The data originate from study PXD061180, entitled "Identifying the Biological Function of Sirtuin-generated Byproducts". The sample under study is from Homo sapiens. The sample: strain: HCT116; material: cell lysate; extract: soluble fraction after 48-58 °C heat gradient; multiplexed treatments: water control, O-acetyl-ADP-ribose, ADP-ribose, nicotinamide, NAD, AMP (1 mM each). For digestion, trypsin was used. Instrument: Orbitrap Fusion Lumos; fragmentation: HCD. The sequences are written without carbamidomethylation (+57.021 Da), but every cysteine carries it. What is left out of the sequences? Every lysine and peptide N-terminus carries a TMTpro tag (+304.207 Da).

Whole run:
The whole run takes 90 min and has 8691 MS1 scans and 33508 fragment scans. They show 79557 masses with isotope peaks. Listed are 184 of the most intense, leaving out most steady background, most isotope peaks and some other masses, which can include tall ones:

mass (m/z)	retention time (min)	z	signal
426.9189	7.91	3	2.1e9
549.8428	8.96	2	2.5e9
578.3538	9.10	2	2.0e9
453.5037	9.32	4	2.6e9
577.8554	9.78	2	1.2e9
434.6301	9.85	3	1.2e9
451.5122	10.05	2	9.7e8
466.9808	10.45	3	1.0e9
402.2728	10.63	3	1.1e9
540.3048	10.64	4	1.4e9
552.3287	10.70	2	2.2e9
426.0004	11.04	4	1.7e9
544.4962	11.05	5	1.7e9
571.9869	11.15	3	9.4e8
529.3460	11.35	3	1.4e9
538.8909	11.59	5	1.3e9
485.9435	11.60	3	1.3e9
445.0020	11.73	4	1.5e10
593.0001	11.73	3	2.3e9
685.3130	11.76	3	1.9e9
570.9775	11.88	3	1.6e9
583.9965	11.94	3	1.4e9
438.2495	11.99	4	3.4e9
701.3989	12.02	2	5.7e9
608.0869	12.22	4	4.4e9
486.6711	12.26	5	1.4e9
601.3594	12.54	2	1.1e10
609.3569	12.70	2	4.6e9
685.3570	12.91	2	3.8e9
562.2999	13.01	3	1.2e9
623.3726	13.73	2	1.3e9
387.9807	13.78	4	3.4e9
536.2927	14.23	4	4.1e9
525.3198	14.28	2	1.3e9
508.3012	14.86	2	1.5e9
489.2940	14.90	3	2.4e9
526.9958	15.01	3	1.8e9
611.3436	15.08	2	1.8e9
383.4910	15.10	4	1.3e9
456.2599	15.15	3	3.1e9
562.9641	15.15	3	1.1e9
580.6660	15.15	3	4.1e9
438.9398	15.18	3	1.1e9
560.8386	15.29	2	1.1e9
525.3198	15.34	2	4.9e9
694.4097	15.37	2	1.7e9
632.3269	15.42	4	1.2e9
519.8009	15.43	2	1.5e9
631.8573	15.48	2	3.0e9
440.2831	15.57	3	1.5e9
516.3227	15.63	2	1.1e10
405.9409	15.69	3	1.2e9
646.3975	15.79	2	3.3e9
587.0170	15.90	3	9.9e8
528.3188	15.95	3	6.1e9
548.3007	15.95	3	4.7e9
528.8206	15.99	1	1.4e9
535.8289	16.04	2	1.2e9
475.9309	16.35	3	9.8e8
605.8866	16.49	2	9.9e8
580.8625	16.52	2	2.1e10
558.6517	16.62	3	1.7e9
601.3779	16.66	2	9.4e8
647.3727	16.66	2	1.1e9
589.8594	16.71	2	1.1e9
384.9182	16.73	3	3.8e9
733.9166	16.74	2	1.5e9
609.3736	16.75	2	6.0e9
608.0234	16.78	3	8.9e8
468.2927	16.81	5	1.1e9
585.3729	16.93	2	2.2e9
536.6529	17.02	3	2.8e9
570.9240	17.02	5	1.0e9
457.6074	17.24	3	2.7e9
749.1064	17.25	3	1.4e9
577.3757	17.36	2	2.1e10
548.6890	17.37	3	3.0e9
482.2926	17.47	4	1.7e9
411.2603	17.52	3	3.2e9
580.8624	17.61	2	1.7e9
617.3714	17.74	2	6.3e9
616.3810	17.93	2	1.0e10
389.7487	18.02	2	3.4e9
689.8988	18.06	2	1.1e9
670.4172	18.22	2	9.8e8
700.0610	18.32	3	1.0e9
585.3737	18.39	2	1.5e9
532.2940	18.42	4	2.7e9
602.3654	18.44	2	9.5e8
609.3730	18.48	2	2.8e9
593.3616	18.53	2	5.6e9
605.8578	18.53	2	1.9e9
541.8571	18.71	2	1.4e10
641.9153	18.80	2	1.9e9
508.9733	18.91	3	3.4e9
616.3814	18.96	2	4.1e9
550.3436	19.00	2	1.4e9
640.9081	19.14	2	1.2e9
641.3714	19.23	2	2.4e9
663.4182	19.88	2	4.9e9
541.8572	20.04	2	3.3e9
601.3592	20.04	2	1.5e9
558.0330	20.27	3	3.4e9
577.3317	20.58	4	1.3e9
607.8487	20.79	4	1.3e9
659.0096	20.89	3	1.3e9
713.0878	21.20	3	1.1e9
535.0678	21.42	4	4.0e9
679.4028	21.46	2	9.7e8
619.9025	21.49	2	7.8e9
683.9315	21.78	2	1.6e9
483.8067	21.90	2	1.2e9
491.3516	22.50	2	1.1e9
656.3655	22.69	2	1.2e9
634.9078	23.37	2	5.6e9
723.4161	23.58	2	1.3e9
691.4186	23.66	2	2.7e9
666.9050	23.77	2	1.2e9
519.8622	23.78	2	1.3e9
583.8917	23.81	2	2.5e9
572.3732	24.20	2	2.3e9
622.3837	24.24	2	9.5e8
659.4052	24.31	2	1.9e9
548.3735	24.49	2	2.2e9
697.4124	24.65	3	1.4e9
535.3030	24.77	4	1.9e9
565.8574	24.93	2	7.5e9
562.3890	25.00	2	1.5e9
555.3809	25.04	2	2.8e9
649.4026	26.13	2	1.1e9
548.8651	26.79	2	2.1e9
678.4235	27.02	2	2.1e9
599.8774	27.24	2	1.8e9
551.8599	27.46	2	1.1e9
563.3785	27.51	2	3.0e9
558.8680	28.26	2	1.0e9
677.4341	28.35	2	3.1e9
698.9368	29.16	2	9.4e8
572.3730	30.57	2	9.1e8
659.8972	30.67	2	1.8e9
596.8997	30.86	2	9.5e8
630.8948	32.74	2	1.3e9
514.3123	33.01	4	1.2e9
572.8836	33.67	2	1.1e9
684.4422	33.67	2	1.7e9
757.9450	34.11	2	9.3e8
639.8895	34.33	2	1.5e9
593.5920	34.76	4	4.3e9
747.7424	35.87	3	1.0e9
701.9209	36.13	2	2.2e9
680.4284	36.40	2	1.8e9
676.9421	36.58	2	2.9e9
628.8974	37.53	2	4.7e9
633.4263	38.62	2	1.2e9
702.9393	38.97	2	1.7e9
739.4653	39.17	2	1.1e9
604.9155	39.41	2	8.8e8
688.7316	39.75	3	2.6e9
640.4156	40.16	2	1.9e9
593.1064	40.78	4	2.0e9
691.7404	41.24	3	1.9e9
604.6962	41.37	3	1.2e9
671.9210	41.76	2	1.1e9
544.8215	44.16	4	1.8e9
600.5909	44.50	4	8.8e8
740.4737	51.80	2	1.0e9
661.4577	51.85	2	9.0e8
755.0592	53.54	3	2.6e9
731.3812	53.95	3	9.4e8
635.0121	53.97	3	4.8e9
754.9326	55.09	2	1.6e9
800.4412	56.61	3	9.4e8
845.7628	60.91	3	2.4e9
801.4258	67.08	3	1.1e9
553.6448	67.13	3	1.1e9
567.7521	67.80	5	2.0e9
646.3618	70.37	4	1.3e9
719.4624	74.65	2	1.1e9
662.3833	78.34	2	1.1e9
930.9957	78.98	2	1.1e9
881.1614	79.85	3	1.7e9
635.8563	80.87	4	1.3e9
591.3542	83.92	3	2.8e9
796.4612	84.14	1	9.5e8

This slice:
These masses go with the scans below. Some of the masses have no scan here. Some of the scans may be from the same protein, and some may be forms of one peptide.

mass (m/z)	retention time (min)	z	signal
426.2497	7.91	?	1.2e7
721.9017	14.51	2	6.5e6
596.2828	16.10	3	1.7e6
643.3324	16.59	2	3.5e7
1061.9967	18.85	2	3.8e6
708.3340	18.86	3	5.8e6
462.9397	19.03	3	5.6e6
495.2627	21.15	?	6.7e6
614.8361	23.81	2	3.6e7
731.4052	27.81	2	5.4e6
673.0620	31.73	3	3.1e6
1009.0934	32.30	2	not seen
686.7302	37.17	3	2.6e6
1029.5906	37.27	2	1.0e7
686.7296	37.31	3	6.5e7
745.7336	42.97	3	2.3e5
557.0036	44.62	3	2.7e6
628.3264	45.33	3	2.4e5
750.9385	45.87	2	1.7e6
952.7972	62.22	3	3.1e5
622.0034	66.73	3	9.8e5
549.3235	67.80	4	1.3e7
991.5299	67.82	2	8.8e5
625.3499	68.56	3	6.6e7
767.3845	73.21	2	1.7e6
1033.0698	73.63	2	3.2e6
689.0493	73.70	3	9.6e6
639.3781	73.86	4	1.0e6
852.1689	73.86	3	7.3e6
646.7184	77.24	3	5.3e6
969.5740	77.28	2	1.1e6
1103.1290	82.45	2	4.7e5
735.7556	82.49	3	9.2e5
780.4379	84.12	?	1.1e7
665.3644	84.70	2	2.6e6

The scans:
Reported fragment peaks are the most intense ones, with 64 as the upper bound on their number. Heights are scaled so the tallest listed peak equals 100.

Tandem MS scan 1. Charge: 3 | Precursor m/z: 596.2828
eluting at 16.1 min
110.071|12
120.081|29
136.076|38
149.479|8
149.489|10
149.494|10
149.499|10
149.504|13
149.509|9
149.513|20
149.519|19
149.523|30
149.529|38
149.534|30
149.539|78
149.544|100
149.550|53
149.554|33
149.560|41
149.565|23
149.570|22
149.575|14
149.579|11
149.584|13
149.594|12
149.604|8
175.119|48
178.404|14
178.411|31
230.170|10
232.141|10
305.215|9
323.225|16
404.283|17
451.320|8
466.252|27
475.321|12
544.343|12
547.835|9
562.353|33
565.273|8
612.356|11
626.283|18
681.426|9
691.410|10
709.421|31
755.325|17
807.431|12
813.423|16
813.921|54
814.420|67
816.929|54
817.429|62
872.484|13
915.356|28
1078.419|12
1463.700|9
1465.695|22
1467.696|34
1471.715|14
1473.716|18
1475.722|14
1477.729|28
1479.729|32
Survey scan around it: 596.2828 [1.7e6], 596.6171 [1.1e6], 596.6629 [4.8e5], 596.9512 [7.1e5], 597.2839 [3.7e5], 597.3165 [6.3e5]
Shortlist:
- VASFYCECPHGR, probability 99%
Source protein: Neurogenic locus notch homolog protein 1 (NOTCH1, P46531)
Explained peaks: {"110.07": "imm H", "120.08": "imm F", "136.08": "imm Y", "175.12": "y1", "232.14": "y2", "305.22": "intact tag", "404.28": "b1", "466.25": "y4", "475.32": "b2", "544.34": "b3-H2O", "562.35": "b3", "626.28": "y5", "681.43": "a4", "691.41": "b4-H2O", "709.42": "b4", "755.33": "y6", "872.48": "b5", "915.36": "y7", "1078.42": "y8"}

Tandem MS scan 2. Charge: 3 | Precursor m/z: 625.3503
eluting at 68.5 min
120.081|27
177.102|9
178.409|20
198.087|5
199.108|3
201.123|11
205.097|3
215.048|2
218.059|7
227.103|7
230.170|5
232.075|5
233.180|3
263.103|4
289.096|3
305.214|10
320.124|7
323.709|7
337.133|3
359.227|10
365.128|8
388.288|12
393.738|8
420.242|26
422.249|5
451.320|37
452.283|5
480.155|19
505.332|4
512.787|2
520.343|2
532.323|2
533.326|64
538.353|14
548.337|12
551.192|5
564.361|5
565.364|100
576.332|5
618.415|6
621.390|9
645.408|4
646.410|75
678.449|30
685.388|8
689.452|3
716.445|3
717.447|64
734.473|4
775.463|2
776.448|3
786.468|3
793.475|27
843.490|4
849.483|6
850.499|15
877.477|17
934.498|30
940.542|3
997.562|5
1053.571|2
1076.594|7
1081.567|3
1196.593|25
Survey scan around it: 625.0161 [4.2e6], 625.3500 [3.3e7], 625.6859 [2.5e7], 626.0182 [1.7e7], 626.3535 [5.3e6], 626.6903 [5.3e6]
Shortlist:
- DIIACGFDINK, probability 99%
Source protein: Tryptophan--tRNA ligase, cytoplasmic (WARS1, P23381)
Explained peaks: {"120.08": "imm F", "177.10": "int GF-CO", "205.10": "int GF", "218.06": "int CG", "232.08": "int AC", "263.10": "int FD", "289.10": "int ACG", "305.21": "intact tag", "320.12": "int GFD", "365.13": "int CGF", "420.24": "b1", "451.32": "y1", "480.16": "int CGFD", "505.33": "a2", "533.33": "b2", "548.34": "y2-NH3", "565.36": "y2", "618.42": "a3", "646.41": "b3", "678.45": "y3", "689.45": "a4", "717.45": "b4", "775.46": "y4-H2O", "776.45": "y4-NH3", "793.48": "y4", "849.48": "a5", "877.48": "b5", "934.50": "b6", "940.54": "y5", "997.56": "y6", "1053.57": "a7", "1081.57": "b7", "1196.59": "b8"}

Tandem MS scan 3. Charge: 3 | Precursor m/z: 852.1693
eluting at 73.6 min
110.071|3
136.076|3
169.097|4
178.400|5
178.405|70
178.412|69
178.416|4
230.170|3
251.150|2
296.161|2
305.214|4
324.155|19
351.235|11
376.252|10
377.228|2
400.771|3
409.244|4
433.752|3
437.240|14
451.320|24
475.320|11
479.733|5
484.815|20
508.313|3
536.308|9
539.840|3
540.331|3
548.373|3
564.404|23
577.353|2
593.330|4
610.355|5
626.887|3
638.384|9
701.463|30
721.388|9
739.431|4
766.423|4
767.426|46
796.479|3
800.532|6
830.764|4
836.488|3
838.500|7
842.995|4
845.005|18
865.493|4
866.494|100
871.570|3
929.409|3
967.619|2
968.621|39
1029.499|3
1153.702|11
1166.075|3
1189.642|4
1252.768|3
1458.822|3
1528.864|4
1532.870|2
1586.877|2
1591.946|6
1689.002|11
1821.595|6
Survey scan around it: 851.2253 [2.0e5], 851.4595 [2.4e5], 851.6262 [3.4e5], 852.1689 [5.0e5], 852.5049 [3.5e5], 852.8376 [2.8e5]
Shortlist:
- AVYEVPPELVGQPAVHLK, probability 99%
Source protein: Calpain-1 catalytic subunit (CAPN1, P07384)
Explained peaks: {"110.07": "imm H", "136.08": "imm Y", "169.10": "int PA", "251.15": "int HL", "305.21": "intact tag", "324.16": "int PPE", "351.24": "y3 2+", "376.25": "b1", "400.77": "y4 2+", "437.24": "int PPEL", "451.32": "y1", "475.32": "b2", "484.82": "y6 2+", "536.31": "int PPELV", "540.33": "y7-NH3 2+", "564.40": "y2", "577.35": "y8 2+", "593.33": "int PPELVG", "626.89": "y9 2+", "638.38": "b3", "701.46": "y3", "739.43": "a4", "767.43": "b4", "796.48": "y12 2+", "800.53": "y4", "836.49": "y13-NH3 2+", "838.50": "a5", "845.01": "y13 2+", "866.49": "b5", "871.57": "y5", "968.62": "y6", "1153.70": "y8", "1189.64": "b8", "1252.77": "y9", "1458.82": "b11", "1586.88": "b12", "1591.95": "y12", "1689.00": "y13"}

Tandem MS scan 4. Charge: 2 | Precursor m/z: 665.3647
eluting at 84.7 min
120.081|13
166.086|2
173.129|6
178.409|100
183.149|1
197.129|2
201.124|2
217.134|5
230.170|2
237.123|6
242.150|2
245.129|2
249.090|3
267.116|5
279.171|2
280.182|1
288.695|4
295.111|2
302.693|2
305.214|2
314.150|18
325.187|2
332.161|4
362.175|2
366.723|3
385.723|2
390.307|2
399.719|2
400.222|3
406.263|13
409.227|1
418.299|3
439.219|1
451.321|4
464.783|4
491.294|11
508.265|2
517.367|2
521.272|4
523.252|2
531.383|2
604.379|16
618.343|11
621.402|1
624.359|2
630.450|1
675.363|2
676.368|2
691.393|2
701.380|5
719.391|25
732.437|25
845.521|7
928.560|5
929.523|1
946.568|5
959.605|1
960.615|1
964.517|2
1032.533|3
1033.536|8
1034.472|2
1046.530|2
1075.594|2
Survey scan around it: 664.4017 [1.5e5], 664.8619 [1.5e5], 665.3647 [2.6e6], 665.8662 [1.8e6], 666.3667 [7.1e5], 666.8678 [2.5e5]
Shortlist:
- WLQLTM[Oxidation]FA, probability 99%
Source protein: Calpain-1 catalytic subunit (CAPN1, P07384)
Explained peaks: {"120.08": "imm F", "237.12": "y2", "305.21": "intact tag", "362.18": "int LTM[Oxidation]", "491.29": "b1", "604.38": "b2", "732.44": "b3", "845.52": "b4", "928.56": "b5-H2O", "946.57": "b5", "1075.59": "b6-H2O"}

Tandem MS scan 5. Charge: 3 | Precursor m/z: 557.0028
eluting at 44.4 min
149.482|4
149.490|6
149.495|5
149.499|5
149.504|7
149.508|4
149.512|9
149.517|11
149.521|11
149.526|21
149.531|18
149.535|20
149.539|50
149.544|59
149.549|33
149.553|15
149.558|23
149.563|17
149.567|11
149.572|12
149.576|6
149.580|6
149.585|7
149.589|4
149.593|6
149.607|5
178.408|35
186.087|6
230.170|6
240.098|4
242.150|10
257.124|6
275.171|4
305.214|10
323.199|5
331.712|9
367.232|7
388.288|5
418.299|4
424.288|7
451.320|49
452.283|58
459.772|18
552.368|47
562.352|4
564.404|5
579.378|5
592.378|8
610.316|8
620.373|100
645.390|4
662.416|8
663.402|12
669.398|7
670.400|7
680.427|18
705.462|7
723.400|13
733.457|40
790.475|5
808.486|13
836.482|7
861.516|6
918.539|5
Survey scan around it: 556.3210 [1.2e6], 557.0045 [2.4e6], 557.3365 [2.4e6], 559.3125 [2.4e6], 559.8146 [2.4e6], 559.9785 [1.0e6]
Shortlist:
- FPALQGAQTK, probability 99%
Source protein: Tryptophan--tRNA ligase, cytoplasmic (WARS1, P23381)
Explained peaks: {"186.09": "int QG", "242.15": "int LQ", "257.12": "int QGA", "305.21": "intact tag", "331.71": "y3-H2O 2+", "367.23": "y4-H2O 2+", "424.29": "a1", "451.32": "y1", "452.28": "b1", "459.77": "y6-H2O 2+", "552.37": "y2", "592.38": "a3", "620.37": "b3", "662.42": "y3-H2O", "663.40": "y3-NH3", "680.43": "y3", "705.46": "a4", "733.46": "b4", "790.48": "y5-H2O", "808.49": "y5", "861.52": "b5", "918.54": "b6"}

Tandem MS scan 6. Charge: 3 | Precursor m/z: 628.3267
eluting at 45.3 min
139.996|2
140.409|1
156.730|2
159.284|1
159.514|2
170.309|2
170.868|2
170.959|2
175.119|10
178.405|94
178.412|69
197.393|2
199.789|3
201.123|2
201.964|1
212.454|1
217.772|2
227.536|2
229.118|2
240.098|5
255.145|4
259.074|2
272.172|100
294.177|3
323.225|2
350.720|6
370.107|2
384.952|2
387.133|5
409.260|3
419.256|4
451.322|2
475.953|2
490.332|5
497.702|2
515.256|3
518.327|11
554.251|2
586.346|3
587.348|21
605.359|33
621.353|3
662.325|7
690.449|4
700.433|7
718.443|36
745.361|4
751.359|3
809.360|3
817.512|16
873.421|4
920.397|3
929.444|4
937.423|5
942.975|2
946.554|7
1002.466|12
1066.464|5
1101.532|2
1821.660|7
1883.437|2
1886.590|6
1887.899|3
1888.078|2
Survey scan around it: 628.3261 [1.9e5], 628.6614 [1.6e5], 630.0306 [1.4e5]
Shortlist:
- GGVSLVEQM[Oxidation]FQDPR, probability 99%
Source protein: Histidine--tRNA ligase, mitochondrial (HARS2, P49590)
Explained peaks: {"175.12": "y1", "201.12": "int SL", "229.12": "int VE", "255.15": "y2-NH3", "272.17": "y2", "419.26": "b2", "490.33": "a3", "515.26": "y4", "518.33": "b3", "587.35": "b4-H2O", "605.36": "b4", "662.33": "y5", "690.45": "a5", "700.43": "b5-H2O", "718.44": "b5", "745.36": "y6-CH4SO", "809.36": "y6", "817.51": "b6", "873.42": "y7-CH4SO", "920.40": "y7-NH3", "937.42": "y7", "946.55": "b7", "1002.47": "y8-CH4SO", "1066.46": "y8", "1101.53": "y9-CH4SO"}

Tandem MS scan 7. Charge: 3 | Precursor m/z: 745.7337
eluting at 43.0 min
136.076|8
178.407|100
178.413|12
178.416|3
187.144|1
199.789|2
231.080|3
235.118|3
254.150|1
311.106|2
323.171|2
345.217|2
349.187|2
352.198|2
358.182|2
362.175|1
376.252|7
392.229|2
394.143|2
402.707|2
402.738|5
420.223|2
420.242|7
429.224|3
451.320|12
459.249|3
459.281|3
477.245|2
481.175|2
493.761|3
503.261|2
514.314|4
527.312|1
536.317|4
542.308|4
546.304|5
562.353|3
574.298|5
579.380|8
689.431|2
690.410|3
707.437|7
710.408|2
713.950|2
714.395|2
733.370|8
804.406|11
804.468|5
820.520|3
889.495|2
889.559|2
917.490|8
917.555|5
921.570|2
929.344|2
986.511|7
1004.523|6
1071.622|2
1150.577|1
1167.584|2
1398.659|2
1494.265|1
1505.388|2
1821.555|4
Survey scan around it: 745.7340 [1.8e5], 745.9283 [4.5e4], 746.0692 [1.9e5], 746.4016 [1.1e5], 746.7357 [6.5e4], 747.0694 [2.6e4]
Shortlist:
- DPTDALSYM[Oxidation]TIQQK, probability 99%
Source protein: Spermatid perinuclear RNA-binding protein (STRBP, Q96SI9)
Explained peaks: {"136.08": "imm Y", "362.18": "int M[Oxidation]TI", "420.24": "b1", "451.32": "y1", "562.35": "y2-NH3", "579.38": "y2", "689.43": "y3-H2O", "690.41": "y3-NH3", "707.44": "y3", "733.37": "b4", "804.41": "b5", "820.52": "y4", "889.50": "a6", "917.49": "b6", "921.57": "y5", "986.51": "b7-H2O", "1004.52": "b7", "1167.58": "b8"}

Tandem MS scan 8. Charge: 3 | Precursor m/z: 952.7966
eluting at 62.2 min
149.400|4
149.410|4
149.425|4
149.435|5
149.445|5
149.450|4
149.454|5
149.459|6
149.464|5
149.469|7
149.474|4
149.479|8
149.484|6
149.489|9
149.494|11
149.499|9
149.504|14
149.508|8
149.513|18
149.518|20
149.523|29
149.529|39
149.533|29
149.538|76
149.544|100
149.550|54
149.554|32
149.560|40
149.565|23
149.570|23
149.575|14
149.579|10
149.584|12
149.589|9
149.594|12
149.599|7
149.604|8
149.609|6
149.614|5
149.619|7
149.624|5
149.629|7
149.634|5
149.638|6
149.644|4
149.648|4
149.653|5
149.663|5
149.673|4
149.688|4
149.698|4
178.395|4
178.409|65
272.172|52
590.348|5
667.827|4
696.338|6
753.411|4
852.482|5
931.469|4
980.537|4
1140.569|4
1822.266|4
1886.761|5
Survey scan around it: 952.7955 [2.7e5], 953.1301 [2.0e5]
Shortlist:
- IGDYVQCHGGVSLVEQM[Oxidation]FQDPR at M+1, probability 55%
- none of these, probability 45%
Source protein: Histidine--tRNA ligase, mitochondrial (HARS2, P49590), if the peptide is right
Explained peaks: {"272.17": "y2", "590.35": "b3", "667.83": "b9 2+", "696.34": "b10 2+", "753.41": "b4", "852.48": "b5", "980.54": "b6", "1140.57": "b7"}

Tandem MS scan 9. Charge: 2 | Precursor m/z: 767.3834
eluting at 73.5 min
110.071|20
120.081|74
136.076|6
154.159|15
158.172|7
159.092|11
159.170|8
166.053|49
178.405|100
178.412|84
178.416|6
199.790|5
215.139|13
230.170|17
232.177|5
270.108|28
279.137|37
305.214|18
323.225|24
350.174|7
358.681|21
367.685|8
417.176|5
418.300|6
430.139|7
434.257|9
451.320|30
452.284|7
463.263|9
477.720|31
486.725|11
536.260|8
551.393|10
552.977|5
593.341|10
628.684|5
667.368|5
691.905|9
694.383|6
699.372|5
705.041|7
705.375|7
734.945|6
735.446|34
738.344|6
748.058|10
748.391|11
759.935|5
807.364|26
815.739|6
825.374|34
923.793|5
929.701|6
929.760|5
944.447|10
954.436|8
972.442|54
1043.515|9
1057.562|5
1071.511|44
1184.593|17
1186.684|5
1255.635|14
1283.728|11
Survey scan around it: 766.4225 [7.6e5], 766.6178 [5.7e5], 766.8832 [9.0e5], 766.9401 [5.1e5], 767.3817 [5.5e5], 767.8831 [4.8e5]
Shortlist:
- ESGCSFVLALM[Oxidation], probability 99%
Source protein: Calpain-1 catalytic subunit (CAPN1, P07384)
Explained peaks: {"120.08": "imm F", "166.05": "y1", "215.14": "y2-CH4SO", "279.14": "y2", "305.21": "intact tag", "350.17": "y3", "434.26": "b1", "463.26": "y4", "738.34": "b4", "807.36": "b5-H2O", "825.37": "b5", "944.45": "a6", "954.44": "b6-H2O", "972.44": "b6", "1043.52": "a7", "1071.51": "b7", "1184.59": "b8", "1255.64": "b9"}

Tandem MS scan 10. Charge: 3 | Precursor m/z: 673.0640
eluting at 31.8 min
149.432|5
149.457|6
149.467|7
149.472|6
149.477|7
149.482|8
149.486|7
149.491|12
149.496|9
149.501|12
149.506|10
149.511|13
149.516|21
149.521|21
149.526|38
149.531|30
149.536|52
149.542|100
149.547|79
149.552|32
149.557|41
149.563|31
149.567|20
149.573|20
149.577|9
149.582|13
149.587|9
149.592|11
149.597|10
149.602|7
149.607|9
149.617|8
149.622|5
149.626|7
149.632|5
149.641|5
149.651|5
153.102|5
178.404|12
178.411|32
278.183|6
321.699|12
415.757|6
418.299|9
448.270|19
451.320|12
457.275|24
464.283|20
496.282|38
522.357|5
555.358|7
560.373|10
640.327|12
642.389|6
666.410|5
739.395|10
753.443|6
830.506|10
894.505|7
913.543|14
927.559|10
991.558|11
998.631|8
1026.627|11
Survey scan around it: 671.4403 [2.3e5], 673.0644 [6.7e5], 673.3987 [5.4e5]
Shortlist:
- IHSITGLPPAM[Oxidation]QK, probability 99%
Source protein: Ubiquitin domain-containing protein UBFD1 (UBFD1, O14562)
Explained peaks: {"278.18": "b2 2+", "321.70": "b3 2+", "418.30": "b1", "448.27": "b6-H2O 2+", "451.32": "y1", "457.28": "b6 2+", "464.28": "y6-CH4SO 2+", "496.28": "y6 2+", "555.36": "b2", "642.39": "b3", "830.51": "y5-CH4SO", "894.51": "y5", "913.54": "b6", "927.56": "y6-CH4SO", "991.56": "y6", "998.63": "a7", "1026.63": "b7"}

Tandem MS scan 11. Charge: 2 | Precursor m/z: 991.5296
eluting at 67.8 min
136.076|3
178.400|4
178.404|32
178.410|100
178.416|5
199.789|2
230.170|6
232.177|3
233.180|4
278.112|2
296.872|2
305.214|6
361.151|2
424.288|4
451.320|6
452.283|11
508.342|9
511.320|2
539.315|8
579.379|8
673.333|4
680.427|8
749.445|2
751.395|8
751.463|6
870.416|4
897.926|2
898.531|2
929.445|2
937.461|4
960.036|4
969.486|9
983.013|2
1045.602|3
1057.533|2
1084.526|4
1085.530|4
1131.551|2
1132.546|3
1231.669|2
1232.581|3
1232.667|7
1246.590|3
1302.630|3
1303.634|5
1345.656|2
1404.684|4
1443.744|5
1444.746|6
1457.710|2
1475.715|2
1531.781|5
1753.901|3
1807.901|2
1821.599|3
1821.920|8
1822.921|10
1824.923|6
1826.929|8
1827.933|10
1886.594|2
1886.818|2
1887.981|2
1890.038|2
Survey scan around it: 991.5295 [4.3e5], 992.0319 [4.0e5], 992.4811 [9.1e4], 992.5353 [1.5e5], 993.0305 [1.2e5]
Shortlist:
- FSPDGEFFATAGK, probability 99%
Source protein: DmX-like protein 1 (DMXL1, Q9Y485)
Explained peaks: {"305.21": "intact tag", "424.29": "a1", "451.32": "y1", "452.28": "b1", "508.34": "y2", "511.32": "a2", "539.32": "b2", "579.38": "y3", "680.43": "y4", "751.40": "b4", "751.46": "y5", "898.53": "y6", "937.46": "b6", "983.01": "parent-NH3 2+", "1045.60": "y7", "1084.53": "b7", "1085.53": "b7 M+1", "1231.67": "y9", "1302.63": "b9", "1443.74": "y11", "1444.75": "y11 M+1"}

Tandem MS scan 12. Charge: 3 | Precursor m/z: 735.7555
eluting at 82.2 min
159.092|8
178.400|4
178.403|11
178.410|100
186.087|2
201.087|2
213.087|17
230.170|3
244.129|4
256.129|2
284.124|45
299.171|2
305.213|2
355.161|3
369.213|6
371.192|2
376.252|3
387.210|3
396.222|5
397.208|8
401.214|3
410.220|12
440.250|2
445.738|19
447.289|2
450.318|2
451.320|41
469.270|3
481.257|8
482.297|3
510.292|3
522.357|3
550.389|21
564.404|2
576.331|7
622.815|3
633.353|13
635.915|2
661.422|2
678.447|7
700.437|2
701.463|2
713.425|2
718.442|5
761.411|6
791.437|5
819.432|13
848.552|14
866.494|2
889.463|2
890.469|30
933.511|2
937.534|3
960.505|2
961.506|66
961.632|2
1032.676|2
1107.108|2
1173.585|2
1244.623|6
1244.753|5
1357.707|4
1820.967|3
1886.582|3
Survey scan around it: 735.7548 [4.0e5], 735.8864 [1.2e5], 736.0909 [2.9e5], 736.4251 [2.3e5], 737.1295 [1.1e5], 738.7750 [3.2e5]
Shortlist:
- AAEGWAAPDALLGQVK, probability 99%
Source protein: Neurogenic locus notch homolog protein 1 (NOTCH1, P46531)
Explained peaks: {"159.09": "imm W", "186.09": "int GQ", "201.09": "int AE", "213.09": "int PD", "284.12": "int APD", "299.17": "int LGQ", "305.21": "intact tag", "355.16": "int AAPD", "376.25": "b1", "397.21": "int PDAL", "447.29": "b2", "451.32": "y1", "510.29": "int PDALL", "550.39": "y2", "576.33": "b3", "633.35": "b4", "661.42": "y3-NH3", "678.45": "y3", "718.44": "y4-NH3", "791.44": "a5", "819.43": "b5", "848.55": "y5", "890.47": "b6", "933.51": "a7", "961.51": "b7", "961.63": "y6", "1032.68": "y7", "1173.59": "b9", "1244.62": "b10", "1244.75": "y9", "1357.71": "b11"}

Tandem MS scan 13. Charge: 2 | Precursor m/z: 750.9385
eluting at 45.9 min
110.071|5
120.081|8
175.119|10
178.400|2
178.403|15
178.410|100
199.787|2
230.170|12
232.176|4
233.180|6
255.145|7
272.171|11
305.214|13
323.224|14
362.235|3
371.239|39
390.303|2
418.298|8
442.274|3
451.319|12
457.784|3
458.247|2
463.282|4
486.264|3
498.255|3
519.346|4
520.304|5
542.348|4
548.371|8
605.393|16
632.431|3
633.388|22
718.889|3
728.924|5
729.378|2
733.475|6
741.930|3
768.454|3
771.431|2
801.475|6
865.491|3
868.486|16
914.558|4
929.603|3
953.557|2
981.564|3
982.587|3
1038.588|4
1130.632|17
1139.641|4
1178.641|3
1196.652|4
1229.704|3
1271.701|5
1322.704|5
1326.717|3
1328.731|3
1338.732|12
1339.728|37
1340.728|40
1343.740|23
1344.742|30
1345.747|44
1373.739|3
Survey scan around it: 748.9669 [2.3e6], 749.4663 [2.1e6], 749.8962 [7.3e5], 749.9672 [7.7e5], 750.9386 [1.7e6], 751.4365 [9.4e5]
Shortlist:
- GTGLPAITDVPR, probability 99%
Source protein: Runt-related transcription factor 2 (RUNX2, Q13950)
Explained peaks: {"175.12": "y1", "255.15": "y2-NH3", "272.17": "y2", "305.21": "intact tag", "362.24": "b1", "371.24": "y3", "463.28": "b2", "486.26": "y4", "498.26": "int PAITD", "520.30": "b3", "605.39": "a4", "633.39": "b4", "741.93": "parent-H2O 2+", "771.43": "y7", "801.48": "b6", "868.49": "y8", "914.56": "b7", "981.56": "y9", "1038.59": "y10", "1130.63": "b9", "1139.64": "y11", "1229.70": "b10"}

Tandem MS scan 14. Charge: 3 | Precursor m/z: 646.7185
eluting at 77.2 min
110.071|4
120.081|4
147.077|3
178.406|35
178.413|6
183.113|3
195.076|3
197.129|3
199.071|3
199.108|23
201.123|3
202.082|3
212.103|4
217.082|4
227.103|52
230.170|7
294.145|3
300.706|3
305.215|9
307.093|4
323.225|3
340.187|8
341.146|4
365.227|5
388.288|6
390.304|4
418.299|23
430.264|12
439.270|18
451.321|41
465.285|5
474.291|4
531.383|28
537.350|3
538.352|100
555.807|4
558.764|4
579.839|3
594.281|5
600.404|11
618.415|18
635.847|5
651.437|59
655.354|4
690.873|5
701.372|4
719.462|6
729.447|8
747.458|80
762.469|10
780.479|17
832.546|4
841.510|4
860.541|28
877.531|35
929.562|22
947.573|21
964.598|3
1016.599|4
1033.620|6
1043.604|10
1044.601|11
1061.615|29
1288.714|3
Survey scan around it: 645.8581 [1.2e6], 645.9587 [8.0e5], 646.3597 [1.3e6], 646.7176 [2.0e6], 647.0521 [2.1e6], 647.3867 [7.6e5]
Shortlist:
- LLSELSNPEISK, probability 99%
Source protein: DmX-like protein 1 (DMXL1, Q9Y485)
Explained peaks: {"183.11": "int LS-H2O", "199.07": "int SE-H2O", "199.11": "int PE-CO", "201.12": "int LS", "202.08": "int SN", "212.10": "int NP", "217.08": "int SE", "227.10": "int PE", "305.22": "intact tag", "340.19": "int PEI", "341.15": "int NPE", "390.30": "a1", "418.30": "b1", "430.26": "y5-H2O 2+", "439.27": "y5 2+", "451.32": "y1", "531.38": "b2", "538.35": "y2", "600.40": "b3-H2O", "618.42": "b3", "651.44": "y3", "719.46": "a4", "729.45": "b4-H2O", "747.46": "b4", "762.47": "y4-H2O", "780.48": "y4", "832.55": "a5", "860.54": "b5", "877.53": "y5", "929.56": "b6-H2O", "947.57": "b6", "1033.62": "a7", "1043.60": "b7-H2O", "1044.60": "b7-H2O M+1", "1061.62": "b7"}

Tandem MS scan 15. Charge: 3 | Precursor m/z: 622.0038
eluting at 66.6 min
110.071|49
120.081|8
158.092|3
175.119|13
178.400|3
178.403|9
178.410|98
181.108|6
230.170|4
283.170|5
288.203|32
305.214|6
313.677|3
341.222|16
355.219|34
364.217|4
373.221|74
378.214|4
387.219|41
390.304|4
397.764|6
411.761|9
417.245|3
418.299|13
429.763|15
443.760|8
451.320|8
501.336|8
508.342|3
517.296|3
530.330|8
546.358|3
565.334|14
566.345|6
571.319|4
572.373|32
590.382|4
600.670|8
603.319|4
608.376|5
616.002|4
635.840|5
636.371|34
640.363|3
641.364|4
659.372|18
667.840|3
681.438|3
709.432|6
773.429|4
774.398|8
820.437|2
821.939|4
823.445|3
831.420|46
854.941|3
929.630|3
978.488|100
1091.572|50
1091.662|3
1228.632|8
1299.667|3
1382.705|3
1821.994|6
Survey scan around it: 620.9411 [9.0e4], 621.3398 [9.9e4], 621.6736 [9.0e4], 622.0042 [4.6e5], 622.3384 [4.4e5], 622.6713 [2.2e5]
Shortlist:
- LM[Oxidation]AHLFGDELEIR, probability 99%
Source protein: Phenylalanine--tRNA ligase, mitochondrial (FARS2, O95363)
Explained peaks: {"110.07": "imm H", "120.08": "imm F", "158.09": "y1-NH3", "175.12": "y1", "288.20": "y2", "305.21": "intact tag", "378.21": "b4-H2O 2+", "387.22": "b4 2+", "390.30": "a1", "417.25": "y3", "418.30": "b1", "443.76": "b5 2+", "501.34": "b2-CH4SO", "517.30": "b6 2+", "530.33": "y4", "565.33": "b2", "572.37": "b3-CH4SO", "600.67": "parent-CH4SO 3+", "603.32": "b8 2+", "608.38": "a3", "616.00": "parent-H2O 3+", "636.37": "b3", "641.36": "y5-H2O", "659.37": "y5", "667.84": "b9 2+", "709.43": "b4-CH4SO", "773.43": "b4", "774.40": "y6", "831.42": "y7", "978.49": "y8", "1091.57": "y9", "1228.63": "y10", "1299.67": "y11", "1382.71": "y12-CH4SO"}

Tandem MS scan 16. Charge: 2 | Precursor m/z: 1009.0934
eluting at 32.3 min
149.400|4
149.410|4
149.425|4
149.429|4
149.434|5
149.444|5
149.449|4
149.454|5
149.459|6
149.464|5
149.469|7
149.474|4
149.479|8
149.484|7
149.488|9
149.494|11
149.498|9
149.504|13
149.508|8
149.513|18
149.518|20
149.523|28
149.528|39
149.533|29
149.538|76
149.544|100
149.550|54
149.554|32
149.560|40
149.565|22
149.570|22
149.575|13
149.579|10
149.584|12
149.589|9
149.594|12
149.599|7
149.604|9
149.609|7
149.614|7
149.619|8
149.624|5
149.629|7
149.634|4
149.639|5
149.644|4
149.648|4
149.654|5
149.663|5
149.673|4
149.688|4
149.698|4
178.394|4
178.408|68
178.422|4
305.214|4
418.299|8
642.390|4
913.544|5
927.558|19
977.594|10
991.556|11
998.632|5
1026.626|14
The same neutral mass as scan 10, in a different charge state. The peaks in common include that scan's b1, b3, b6, b7 and y6.
Shortlist:
- IHSITGLPPAM[Oxidation]QK, probability 90%
Source protein: Ubiquitin domain-containing protein UBFD1 (UBFD1, O14562)
Explained peaks: {"305.21": "intact tag", "418.30": "b1", "642.39": "b3", "913.54": "b6", "927.56": "y6-CH4SO", "991.56": "y6", "998.63": "a7", "1026.63": "b7"}

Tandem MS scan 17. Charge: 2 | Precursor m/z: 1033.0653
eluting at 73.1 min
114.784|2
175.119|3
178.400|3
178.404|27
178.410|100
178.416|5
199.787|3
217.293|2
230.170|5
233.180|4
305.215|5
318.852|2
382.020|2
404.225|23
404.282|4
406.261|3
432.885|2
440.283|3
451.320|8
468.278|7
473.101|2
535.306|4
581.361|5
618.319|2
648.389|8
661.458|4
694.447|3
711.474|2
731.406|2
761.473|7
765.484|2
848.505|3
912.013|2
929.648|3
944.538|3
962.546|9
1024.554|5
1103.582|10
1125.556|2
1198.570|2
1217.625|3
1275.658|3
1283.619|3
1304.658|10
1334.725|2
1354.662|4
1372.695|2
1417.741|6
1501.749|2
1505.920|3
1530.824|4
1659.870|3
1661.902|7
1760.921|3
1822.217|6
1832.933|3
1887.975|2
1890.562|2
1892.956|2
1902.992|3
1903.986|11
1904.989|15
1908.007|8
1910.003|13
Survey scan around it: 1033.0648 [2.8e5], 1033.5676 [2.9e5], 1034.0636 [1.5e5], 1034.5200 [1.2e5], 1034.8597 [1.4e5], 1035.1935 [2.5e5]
Shortlist:
- TELLSNPQFIVDGATR, probability 99%
Source protein: Calpain-1 catalytic subunit (CAPN1, P07384)
Explained peaks: {"175.12": "y1", "305.22": "intact tag", "404.23": "y4", "406.26": "b1", "535.31": "b2", "618.32": "y6", "648.39": "b3", "731.41": "y7", "761.47": "b4", "848.51": "b5", "944.54": "b6-H2O", "962.55": "b6", "1024.55": "parent-NH3 2+", "1103.58": "y10", "1217.63": "y11", "1304.66": "y12", "1334.73": "b9", "1417.74": "y13", "1530.82": "y14", "1659.87": "y15", "1661.90": "b12"}

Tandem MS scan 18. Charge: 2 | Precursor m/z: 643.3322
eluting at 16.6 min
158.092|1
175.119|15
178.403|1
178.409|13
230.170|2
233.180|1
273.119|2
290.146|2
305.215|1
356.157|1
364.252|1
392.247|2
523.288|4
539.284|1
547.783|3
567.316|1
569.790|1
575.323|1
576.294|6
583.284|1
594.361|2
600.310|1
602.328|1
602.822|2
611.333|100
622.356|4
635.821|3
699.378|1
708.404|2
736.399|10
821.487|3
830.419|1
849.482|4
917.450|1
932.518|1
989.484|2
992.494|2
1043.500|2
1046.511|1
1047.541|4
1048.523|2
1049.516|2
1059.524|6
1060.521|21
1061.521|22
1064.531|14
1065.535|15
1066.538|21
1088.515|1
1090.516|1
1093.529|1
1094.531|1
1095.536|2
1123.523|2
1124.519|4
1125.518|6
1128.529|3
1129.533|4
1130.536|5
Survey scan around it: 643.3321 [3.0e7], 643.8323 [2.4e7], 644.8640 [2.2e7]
Shortlist:
- SMVNLM[Oxidation]DR, probability 90%
Source protein: Calpain-1 catalytic subunit (CAPN1, P07384)
Explained peaks: {"158.09": "y1-NH3", "175.12": "y1", "273.12": "y2-NH3", "290.15": "y2", "305.22": "intact tag", "364.25": "a1", "392.25": "b1", "523.29": "b2", "594.36": "a3", "600.31": "y5-CH4SO", "611.33": "parent-CH4SO 2+", "622.36": "b3", "699.38": "y6-CH4SO", "708.40": "a4", "736.40": "b4", "821.49": "a5", "830.42": "y7-CH4SO", "849.48": "b5", "932.52": "b6-CH4SO", "1047.54": "b7-CH4SO", "1093.53": "b7-H2O", "1094.53": "b7-H2O M+1"}

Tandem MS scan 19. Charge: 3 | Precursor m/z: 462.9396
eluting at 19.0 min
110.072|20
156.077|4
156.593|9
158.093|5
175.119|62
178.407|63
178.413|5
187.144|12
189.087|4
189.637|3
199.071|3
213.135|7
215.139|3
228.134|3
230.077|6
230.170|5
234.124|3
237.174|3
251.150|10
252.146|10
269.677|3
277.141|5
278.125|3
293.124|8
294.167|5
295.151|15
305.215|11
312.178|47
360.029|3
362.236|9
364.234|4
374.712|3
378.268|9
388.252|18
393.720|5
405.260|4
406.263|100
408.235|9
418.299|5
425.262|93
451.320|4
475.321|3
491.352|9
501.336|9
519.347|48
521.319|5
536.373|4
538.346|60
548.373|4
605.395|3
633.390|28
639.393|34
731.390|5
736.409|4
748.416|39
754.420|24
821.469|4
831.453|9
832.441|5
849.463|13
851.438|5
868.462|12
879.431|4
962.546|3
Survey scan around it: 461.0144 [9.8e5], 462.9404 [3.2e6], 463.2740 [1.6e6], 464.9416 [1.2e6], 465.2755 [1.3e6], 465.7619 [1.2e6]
Shortlist:
- TLNDTLLHR, probability 99%
Source protein: Calpain-1 catalytic subunit (CAPN1, P07384)
Explained peaks: {"110.07": "imm H", "156.59": "y2 2+", "158.09": "y1-NH3", "175.12": "y1", "187.14": "int TL-CO", "213.14": "y3 2+", "215.14": "int TL", "228.13": "int LN", "230.08": "int ND", "251.15": "int LH", "252.15": "y6 3+", "269.68": "y4 2+", "294.17": "y2-H2O", "295.15": "y2-NH3", "305.22": "intact tag", "312.18": "y2", "364.23": "int LLH", "378.27": "a1", "406.26": "b1", "408.24": "y3-NH3", "425.26": "y3", "491.35": "a2", "501.34": "b2-H2O", "519.35": "b2", "521.32": "y4-NH3", "538.35": "y4", "605.40": "a3", "633.39": "b3", "639.39": "y5", "731.39": "b4-NH3", "736.41": "y6-H2O", "748.42": "b4", "754.42": "y6", "821.47": "a5", "831.45": "b5-H2O", "832.44": "b5-NH3", "849.46": "b5", "851.44": "y7-NH3", "868.46": "y7", "962.55": "b6"}

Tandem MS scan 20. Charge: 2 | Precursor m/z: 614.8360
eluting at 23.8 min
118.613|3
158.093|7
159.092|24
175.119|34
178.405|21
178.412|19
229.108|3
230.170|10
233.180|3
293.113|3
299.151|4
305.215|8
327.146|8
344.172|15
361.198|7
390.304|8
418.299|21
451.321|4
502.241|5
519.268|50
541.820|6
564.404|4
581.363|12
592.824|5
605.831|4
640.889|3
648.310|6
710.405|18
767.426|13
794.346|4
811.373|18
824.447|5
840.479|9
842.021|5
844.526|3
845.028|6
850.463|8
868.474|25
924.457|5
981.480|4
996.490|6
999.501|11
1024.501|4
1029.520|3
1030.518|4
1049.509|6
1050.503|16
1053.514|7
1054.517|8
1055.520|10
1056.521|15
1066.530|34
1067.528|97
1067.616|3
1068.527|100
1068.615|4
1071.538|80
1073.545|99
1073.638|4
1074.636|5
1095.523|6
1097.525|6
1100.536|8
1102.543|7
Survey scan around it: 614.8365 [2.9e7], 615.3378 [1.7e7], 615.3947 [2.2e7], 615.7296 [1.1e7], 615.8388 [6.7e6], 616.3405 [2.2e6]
Shortlist:
- LYEGTWR, probability 99%
Source protein: Calpain-1 catalytic subunit (CAPN1, P07384)
Explained peaks: {"158.09": "y1-NH3", "159.09": "imm W", "175.12": "y1", "305.22": "intact tag", "344.17": "y2-NH3", "361.20": "y2", "390.30": "a1", "418.30": "b1", "502.24": "y4-NH3", "519.27": "y4", "581.36": "b2", "605.83": "parent-H2O 2+", "648.31": "y5", "710.41": "b3", "767.43": "b4", "794.35": "y6-NH3", "811.37": "y6", "840.48": "a5", "850.46": "b5-H2O", "868.47": "b5"}

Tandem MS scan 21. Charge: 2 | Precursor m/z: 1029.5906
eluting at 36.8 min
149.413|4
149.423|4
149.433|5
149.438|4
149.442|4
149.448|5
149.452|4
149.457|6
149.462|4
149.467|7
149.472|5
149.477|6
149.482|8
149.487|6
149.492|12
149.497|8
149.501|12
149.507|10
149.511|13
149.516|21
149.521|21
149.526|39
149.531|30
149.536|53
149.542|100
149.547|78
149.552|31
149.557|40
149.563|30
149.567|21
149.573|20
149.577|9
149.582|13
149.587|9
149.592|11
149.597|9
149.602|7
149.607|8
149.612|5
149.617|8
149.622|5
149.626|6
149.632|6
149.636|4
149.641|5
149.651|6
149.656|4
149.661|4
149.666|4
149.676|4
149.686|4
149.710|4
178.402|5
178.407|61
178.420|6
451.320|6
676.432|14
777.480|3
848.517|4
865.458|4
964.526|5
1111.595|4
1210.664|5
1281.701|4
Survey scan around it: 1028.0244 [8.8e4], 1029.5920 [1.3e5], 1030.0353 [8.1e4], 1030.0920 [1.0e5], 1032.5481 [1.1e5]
Shortlist:
- TTETQVFVATPQK, probability 90%
Source protein: Histidine--tRNA ligase, mitochondrial (HARS2, P49590)
Explained peaks: {"451.32": "y1", "676.43": "y3", "777.48": "y4", "848.52": "y5", "865.46": "b5", "964.53": "b6", "1111.60": "b7", "1210.66": "b8", "1281.70": "b9"}

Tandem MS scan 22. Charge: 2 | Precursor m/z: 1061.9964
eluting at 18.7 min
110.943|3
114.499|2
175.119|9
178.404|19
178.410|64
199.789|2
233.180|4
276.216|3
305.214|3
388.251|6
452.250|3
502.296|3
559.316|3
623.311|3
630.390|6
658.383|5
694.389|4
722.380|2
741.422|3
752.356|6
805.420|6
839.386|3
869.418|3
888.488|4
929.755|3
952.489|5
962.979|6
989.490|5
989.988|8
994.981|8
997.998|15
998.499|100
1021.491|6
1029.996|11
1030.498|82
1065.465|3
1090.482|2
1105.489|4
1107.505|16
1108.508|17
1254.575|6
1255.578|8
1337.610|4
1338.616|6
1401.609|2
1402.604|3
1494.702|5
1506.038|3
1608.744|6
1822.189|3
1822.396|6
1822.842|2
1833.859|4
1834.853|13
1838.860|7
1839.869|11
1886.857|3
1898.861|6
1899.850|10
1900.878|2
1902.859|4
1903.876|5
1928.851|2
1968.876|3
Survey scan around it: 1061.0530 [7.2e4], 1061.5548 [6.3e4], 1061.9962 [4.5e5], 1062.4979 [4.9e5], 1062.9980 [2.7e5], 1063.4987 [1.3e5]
Shortlist:
- M[Oxidation]NGVM[Oxidation]FPGNSPSYTER, probability 90%
Source protein: Serine/threonine-protein phosphatase 4 regulatory subunit 2 (PPP4R2, Q9NY27)
Explained peaks: {"175.12": "y1", "305.21": "intact tag", "452.25": "b1", "502.30": "b2-CH4SO", "559.32": "b3-CH4SO", "623.31": "b3", "658.38": "b4-CH4SO", "694.39": "a4", "722.38": "b4", "752.36": "y6", "805.42": "b5-CH4SO", "839.39": "y7", "869.42": "b5", "952.49": "b6-CH4SO", "1030.00": "parent-CH4SO 2+", "1090.48": "y10-NH3", "1107.51": "y10", "1108.51": "y10 M+1", "1254.58": "y11", "1255.58": "y11 M+1", "1337.61": "y12-CH4SO", "1338.62": "y12-CH4SO M+1", "1401.61": "y12", "1402.60": "y12 M+1"}

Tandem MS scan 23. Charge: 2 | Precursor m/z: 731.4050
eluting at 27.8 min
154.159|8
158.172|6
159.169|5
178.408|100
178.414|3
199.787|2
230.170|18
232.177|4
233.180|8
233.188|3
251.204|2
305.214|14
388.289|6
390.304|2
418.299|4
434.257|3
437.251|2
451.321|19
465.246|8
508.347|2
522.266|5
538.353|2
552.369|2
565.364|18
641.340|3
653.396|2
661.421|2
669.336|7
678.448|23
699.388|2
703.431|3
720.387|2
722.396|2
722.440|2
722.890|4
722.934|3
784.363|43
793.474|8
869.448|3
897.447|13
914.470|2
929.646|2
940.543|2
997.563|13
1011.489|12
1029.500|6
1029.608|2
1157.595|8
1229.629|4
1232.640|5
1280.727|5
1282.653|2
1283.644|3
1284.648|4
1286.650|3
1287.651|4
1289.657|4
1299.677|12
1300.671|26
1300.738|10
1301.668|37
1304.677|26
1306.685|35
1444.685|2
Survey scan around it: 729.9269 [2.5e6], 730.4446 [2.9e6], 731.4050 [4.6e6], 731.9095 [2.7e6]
Against scan 2, the neutral mass is about 412.23 Da lighter. The peaks in common include that scan's y1, y2, y3, y4, y5 and y6. Moved by the same mass: that scan's b5 to 465.25 (b1 here), b6 to 522.27 (b2 here), b7 to 669.34 (b3 here), b8 to 784.36 (b4 here).
Shortlist:
- CGFDINK, probability 99%
Source protein: Tryptophan--tRNA ligase, cytoplasmic (WARS1, P23381)
Explained peaks: {"305.21": "intact tag", "437.25": "a1", "451.32": "y1", "465.25": "b1", "522.27": "b2", "565.36": "y2", "641.34": "a3", "661.42": "y3-NH3", "669.34": "b3", "678.45": "y3", "722.40": "parent-H2O 2+", "722.89": "parent-NH3 2+", "784.36": "b4", "793.47": "y4", "869.45": "a5", "897.45": "b5", "940.54": "y5", "997.56": "y6", "1011.49": "b6"}

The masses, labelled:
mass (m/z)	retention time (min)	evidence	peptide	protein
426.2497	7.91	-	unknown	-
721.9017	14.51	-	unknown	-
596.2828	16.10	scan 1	VASFYCECPHGR	NOTCH1
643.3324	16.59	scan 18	SMVNLM[Oxidation]DR	CAPN1
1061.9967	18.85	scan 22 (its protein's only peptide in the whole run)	M[Oxidation]NGVM[Oxidation]FPGNSPSYTER	PPP4R2 (rests on one peptide)
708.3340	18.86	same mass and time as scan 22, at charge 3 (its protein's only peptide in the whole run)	M[Oxidation]NGVM[Oxidation]FPGNSPSYTER	PPP4R2 (rests on one peptide)
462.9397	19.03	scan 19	TLNDTLLHR	CAPN1
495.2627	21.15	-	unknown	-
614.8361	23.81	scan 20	LYEGTWR	CAPN1
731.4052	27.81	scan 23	CGFDINK	WARS1
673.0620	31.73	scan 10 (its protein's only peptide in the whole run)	IHSITGLPPAM[Oxidation]QK	UBFD1 (rests on one peptide)
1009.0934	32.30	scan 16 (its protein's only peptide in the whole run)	IHSITGLPPAM[Oxidation]QK	UBFD1 (rests on one peptide)
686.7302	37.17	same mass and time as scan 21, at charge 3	TTETQVFVATPQK	HARS2
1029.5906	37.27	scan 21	TTETQVFVATPQK	HARS2
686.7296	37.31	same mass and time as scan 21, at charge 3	TTETQVFVATPQK	HARS2
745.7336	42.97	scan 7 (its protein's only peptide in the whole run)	DPTDALSYM[Oxidation]TIQQK	STRBP (rests on one peptide)
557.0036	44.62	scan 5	FPALQGAQTK	WARS1
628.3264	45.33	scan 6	GGVSLVEQM[Oxidation]FQDPR	HARS2
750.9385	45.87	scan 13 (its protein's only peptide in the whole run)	GTGLPAITDVPR	RUNX2 (rests on one peptide)
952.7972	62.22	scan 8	IGDYVQCHGGVSLVEQM[Oxidation]FQDPR at M+1 (uncertain)	HARS2, if the peptide is right
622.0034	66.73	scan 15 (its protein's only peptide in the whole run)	LM[Oxidation]AHLFGDELEIR	FARS2 (rests on one peptide)
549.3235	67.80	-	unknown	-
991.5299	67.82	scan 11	FSPDGEFFATAGK	DMXL1
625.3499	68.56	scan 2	DIIACGFDINK	WARS1
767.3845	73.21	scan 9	ESGCSFVLALM[Oxidation]	CAPN1
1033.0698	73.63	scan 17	TELLSNPQFIVDGATR	CAPN1
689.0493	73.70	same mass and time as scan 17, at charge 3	TELLSNPQFIVDGATR	CAPN1
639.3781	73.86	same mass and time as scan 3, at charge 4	AVYEVPPELVGQPAVHLK	CAPN1
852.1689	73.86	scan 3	AVYEVPPELVGQPAVHLK	CAPN1
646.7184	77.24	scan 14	LLSELSNPEISK	DMXL1
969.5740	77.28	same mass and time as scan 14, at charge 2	LLSELSNPEISK	DMXL1
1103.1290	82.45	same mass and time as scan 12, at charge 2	AAEGWAAPDALLGQVK	NOTCH1
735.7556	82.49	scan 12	AAEGWAAPDALLGQVK	NOTCH1
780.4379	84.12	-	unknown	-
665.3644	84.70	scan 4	WLQLTM[Oxidation]FA	CAPN1

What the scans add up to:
- Scans 1 and 12: 2 peptides of Neurogenic locus notch homolog protein 1 (NOTCH1, P46531). These scans cover residues 354-365 and 1634-1649 of its 2555 residues.
- Scans 2, 5 and 23: 3 peptides of Tryptophan--tRNA ligase, cytoplasmic (WARS1, P23381). These scans cover residues 221-231 and 340-349 of its 471 residues.
- Scans 3, 4, 9, 17, 18, 19 and 20: 7 peptides of Calpain-1 catalytic subunit (CAPN1, P07384). These scans cover residues 89-104, 125-133, 370-376, 414-424, 444-461, 592-599 and 707-714 of its 714 residues.
- Scans 6 and 21: 2 peptides of Histidine--tRNA ligase, mitochondrial (HARS2, P49590). These scans cover residues 276-289 and 407-419 of its 506 residues. Scan 8 may belong here too.
- Scans 11 and 14: 2 peptides of DmX-like protein 1 (DMXL1, Q9Y485). These scans cover residues 176-188 and 782-793 of its 3027 residues.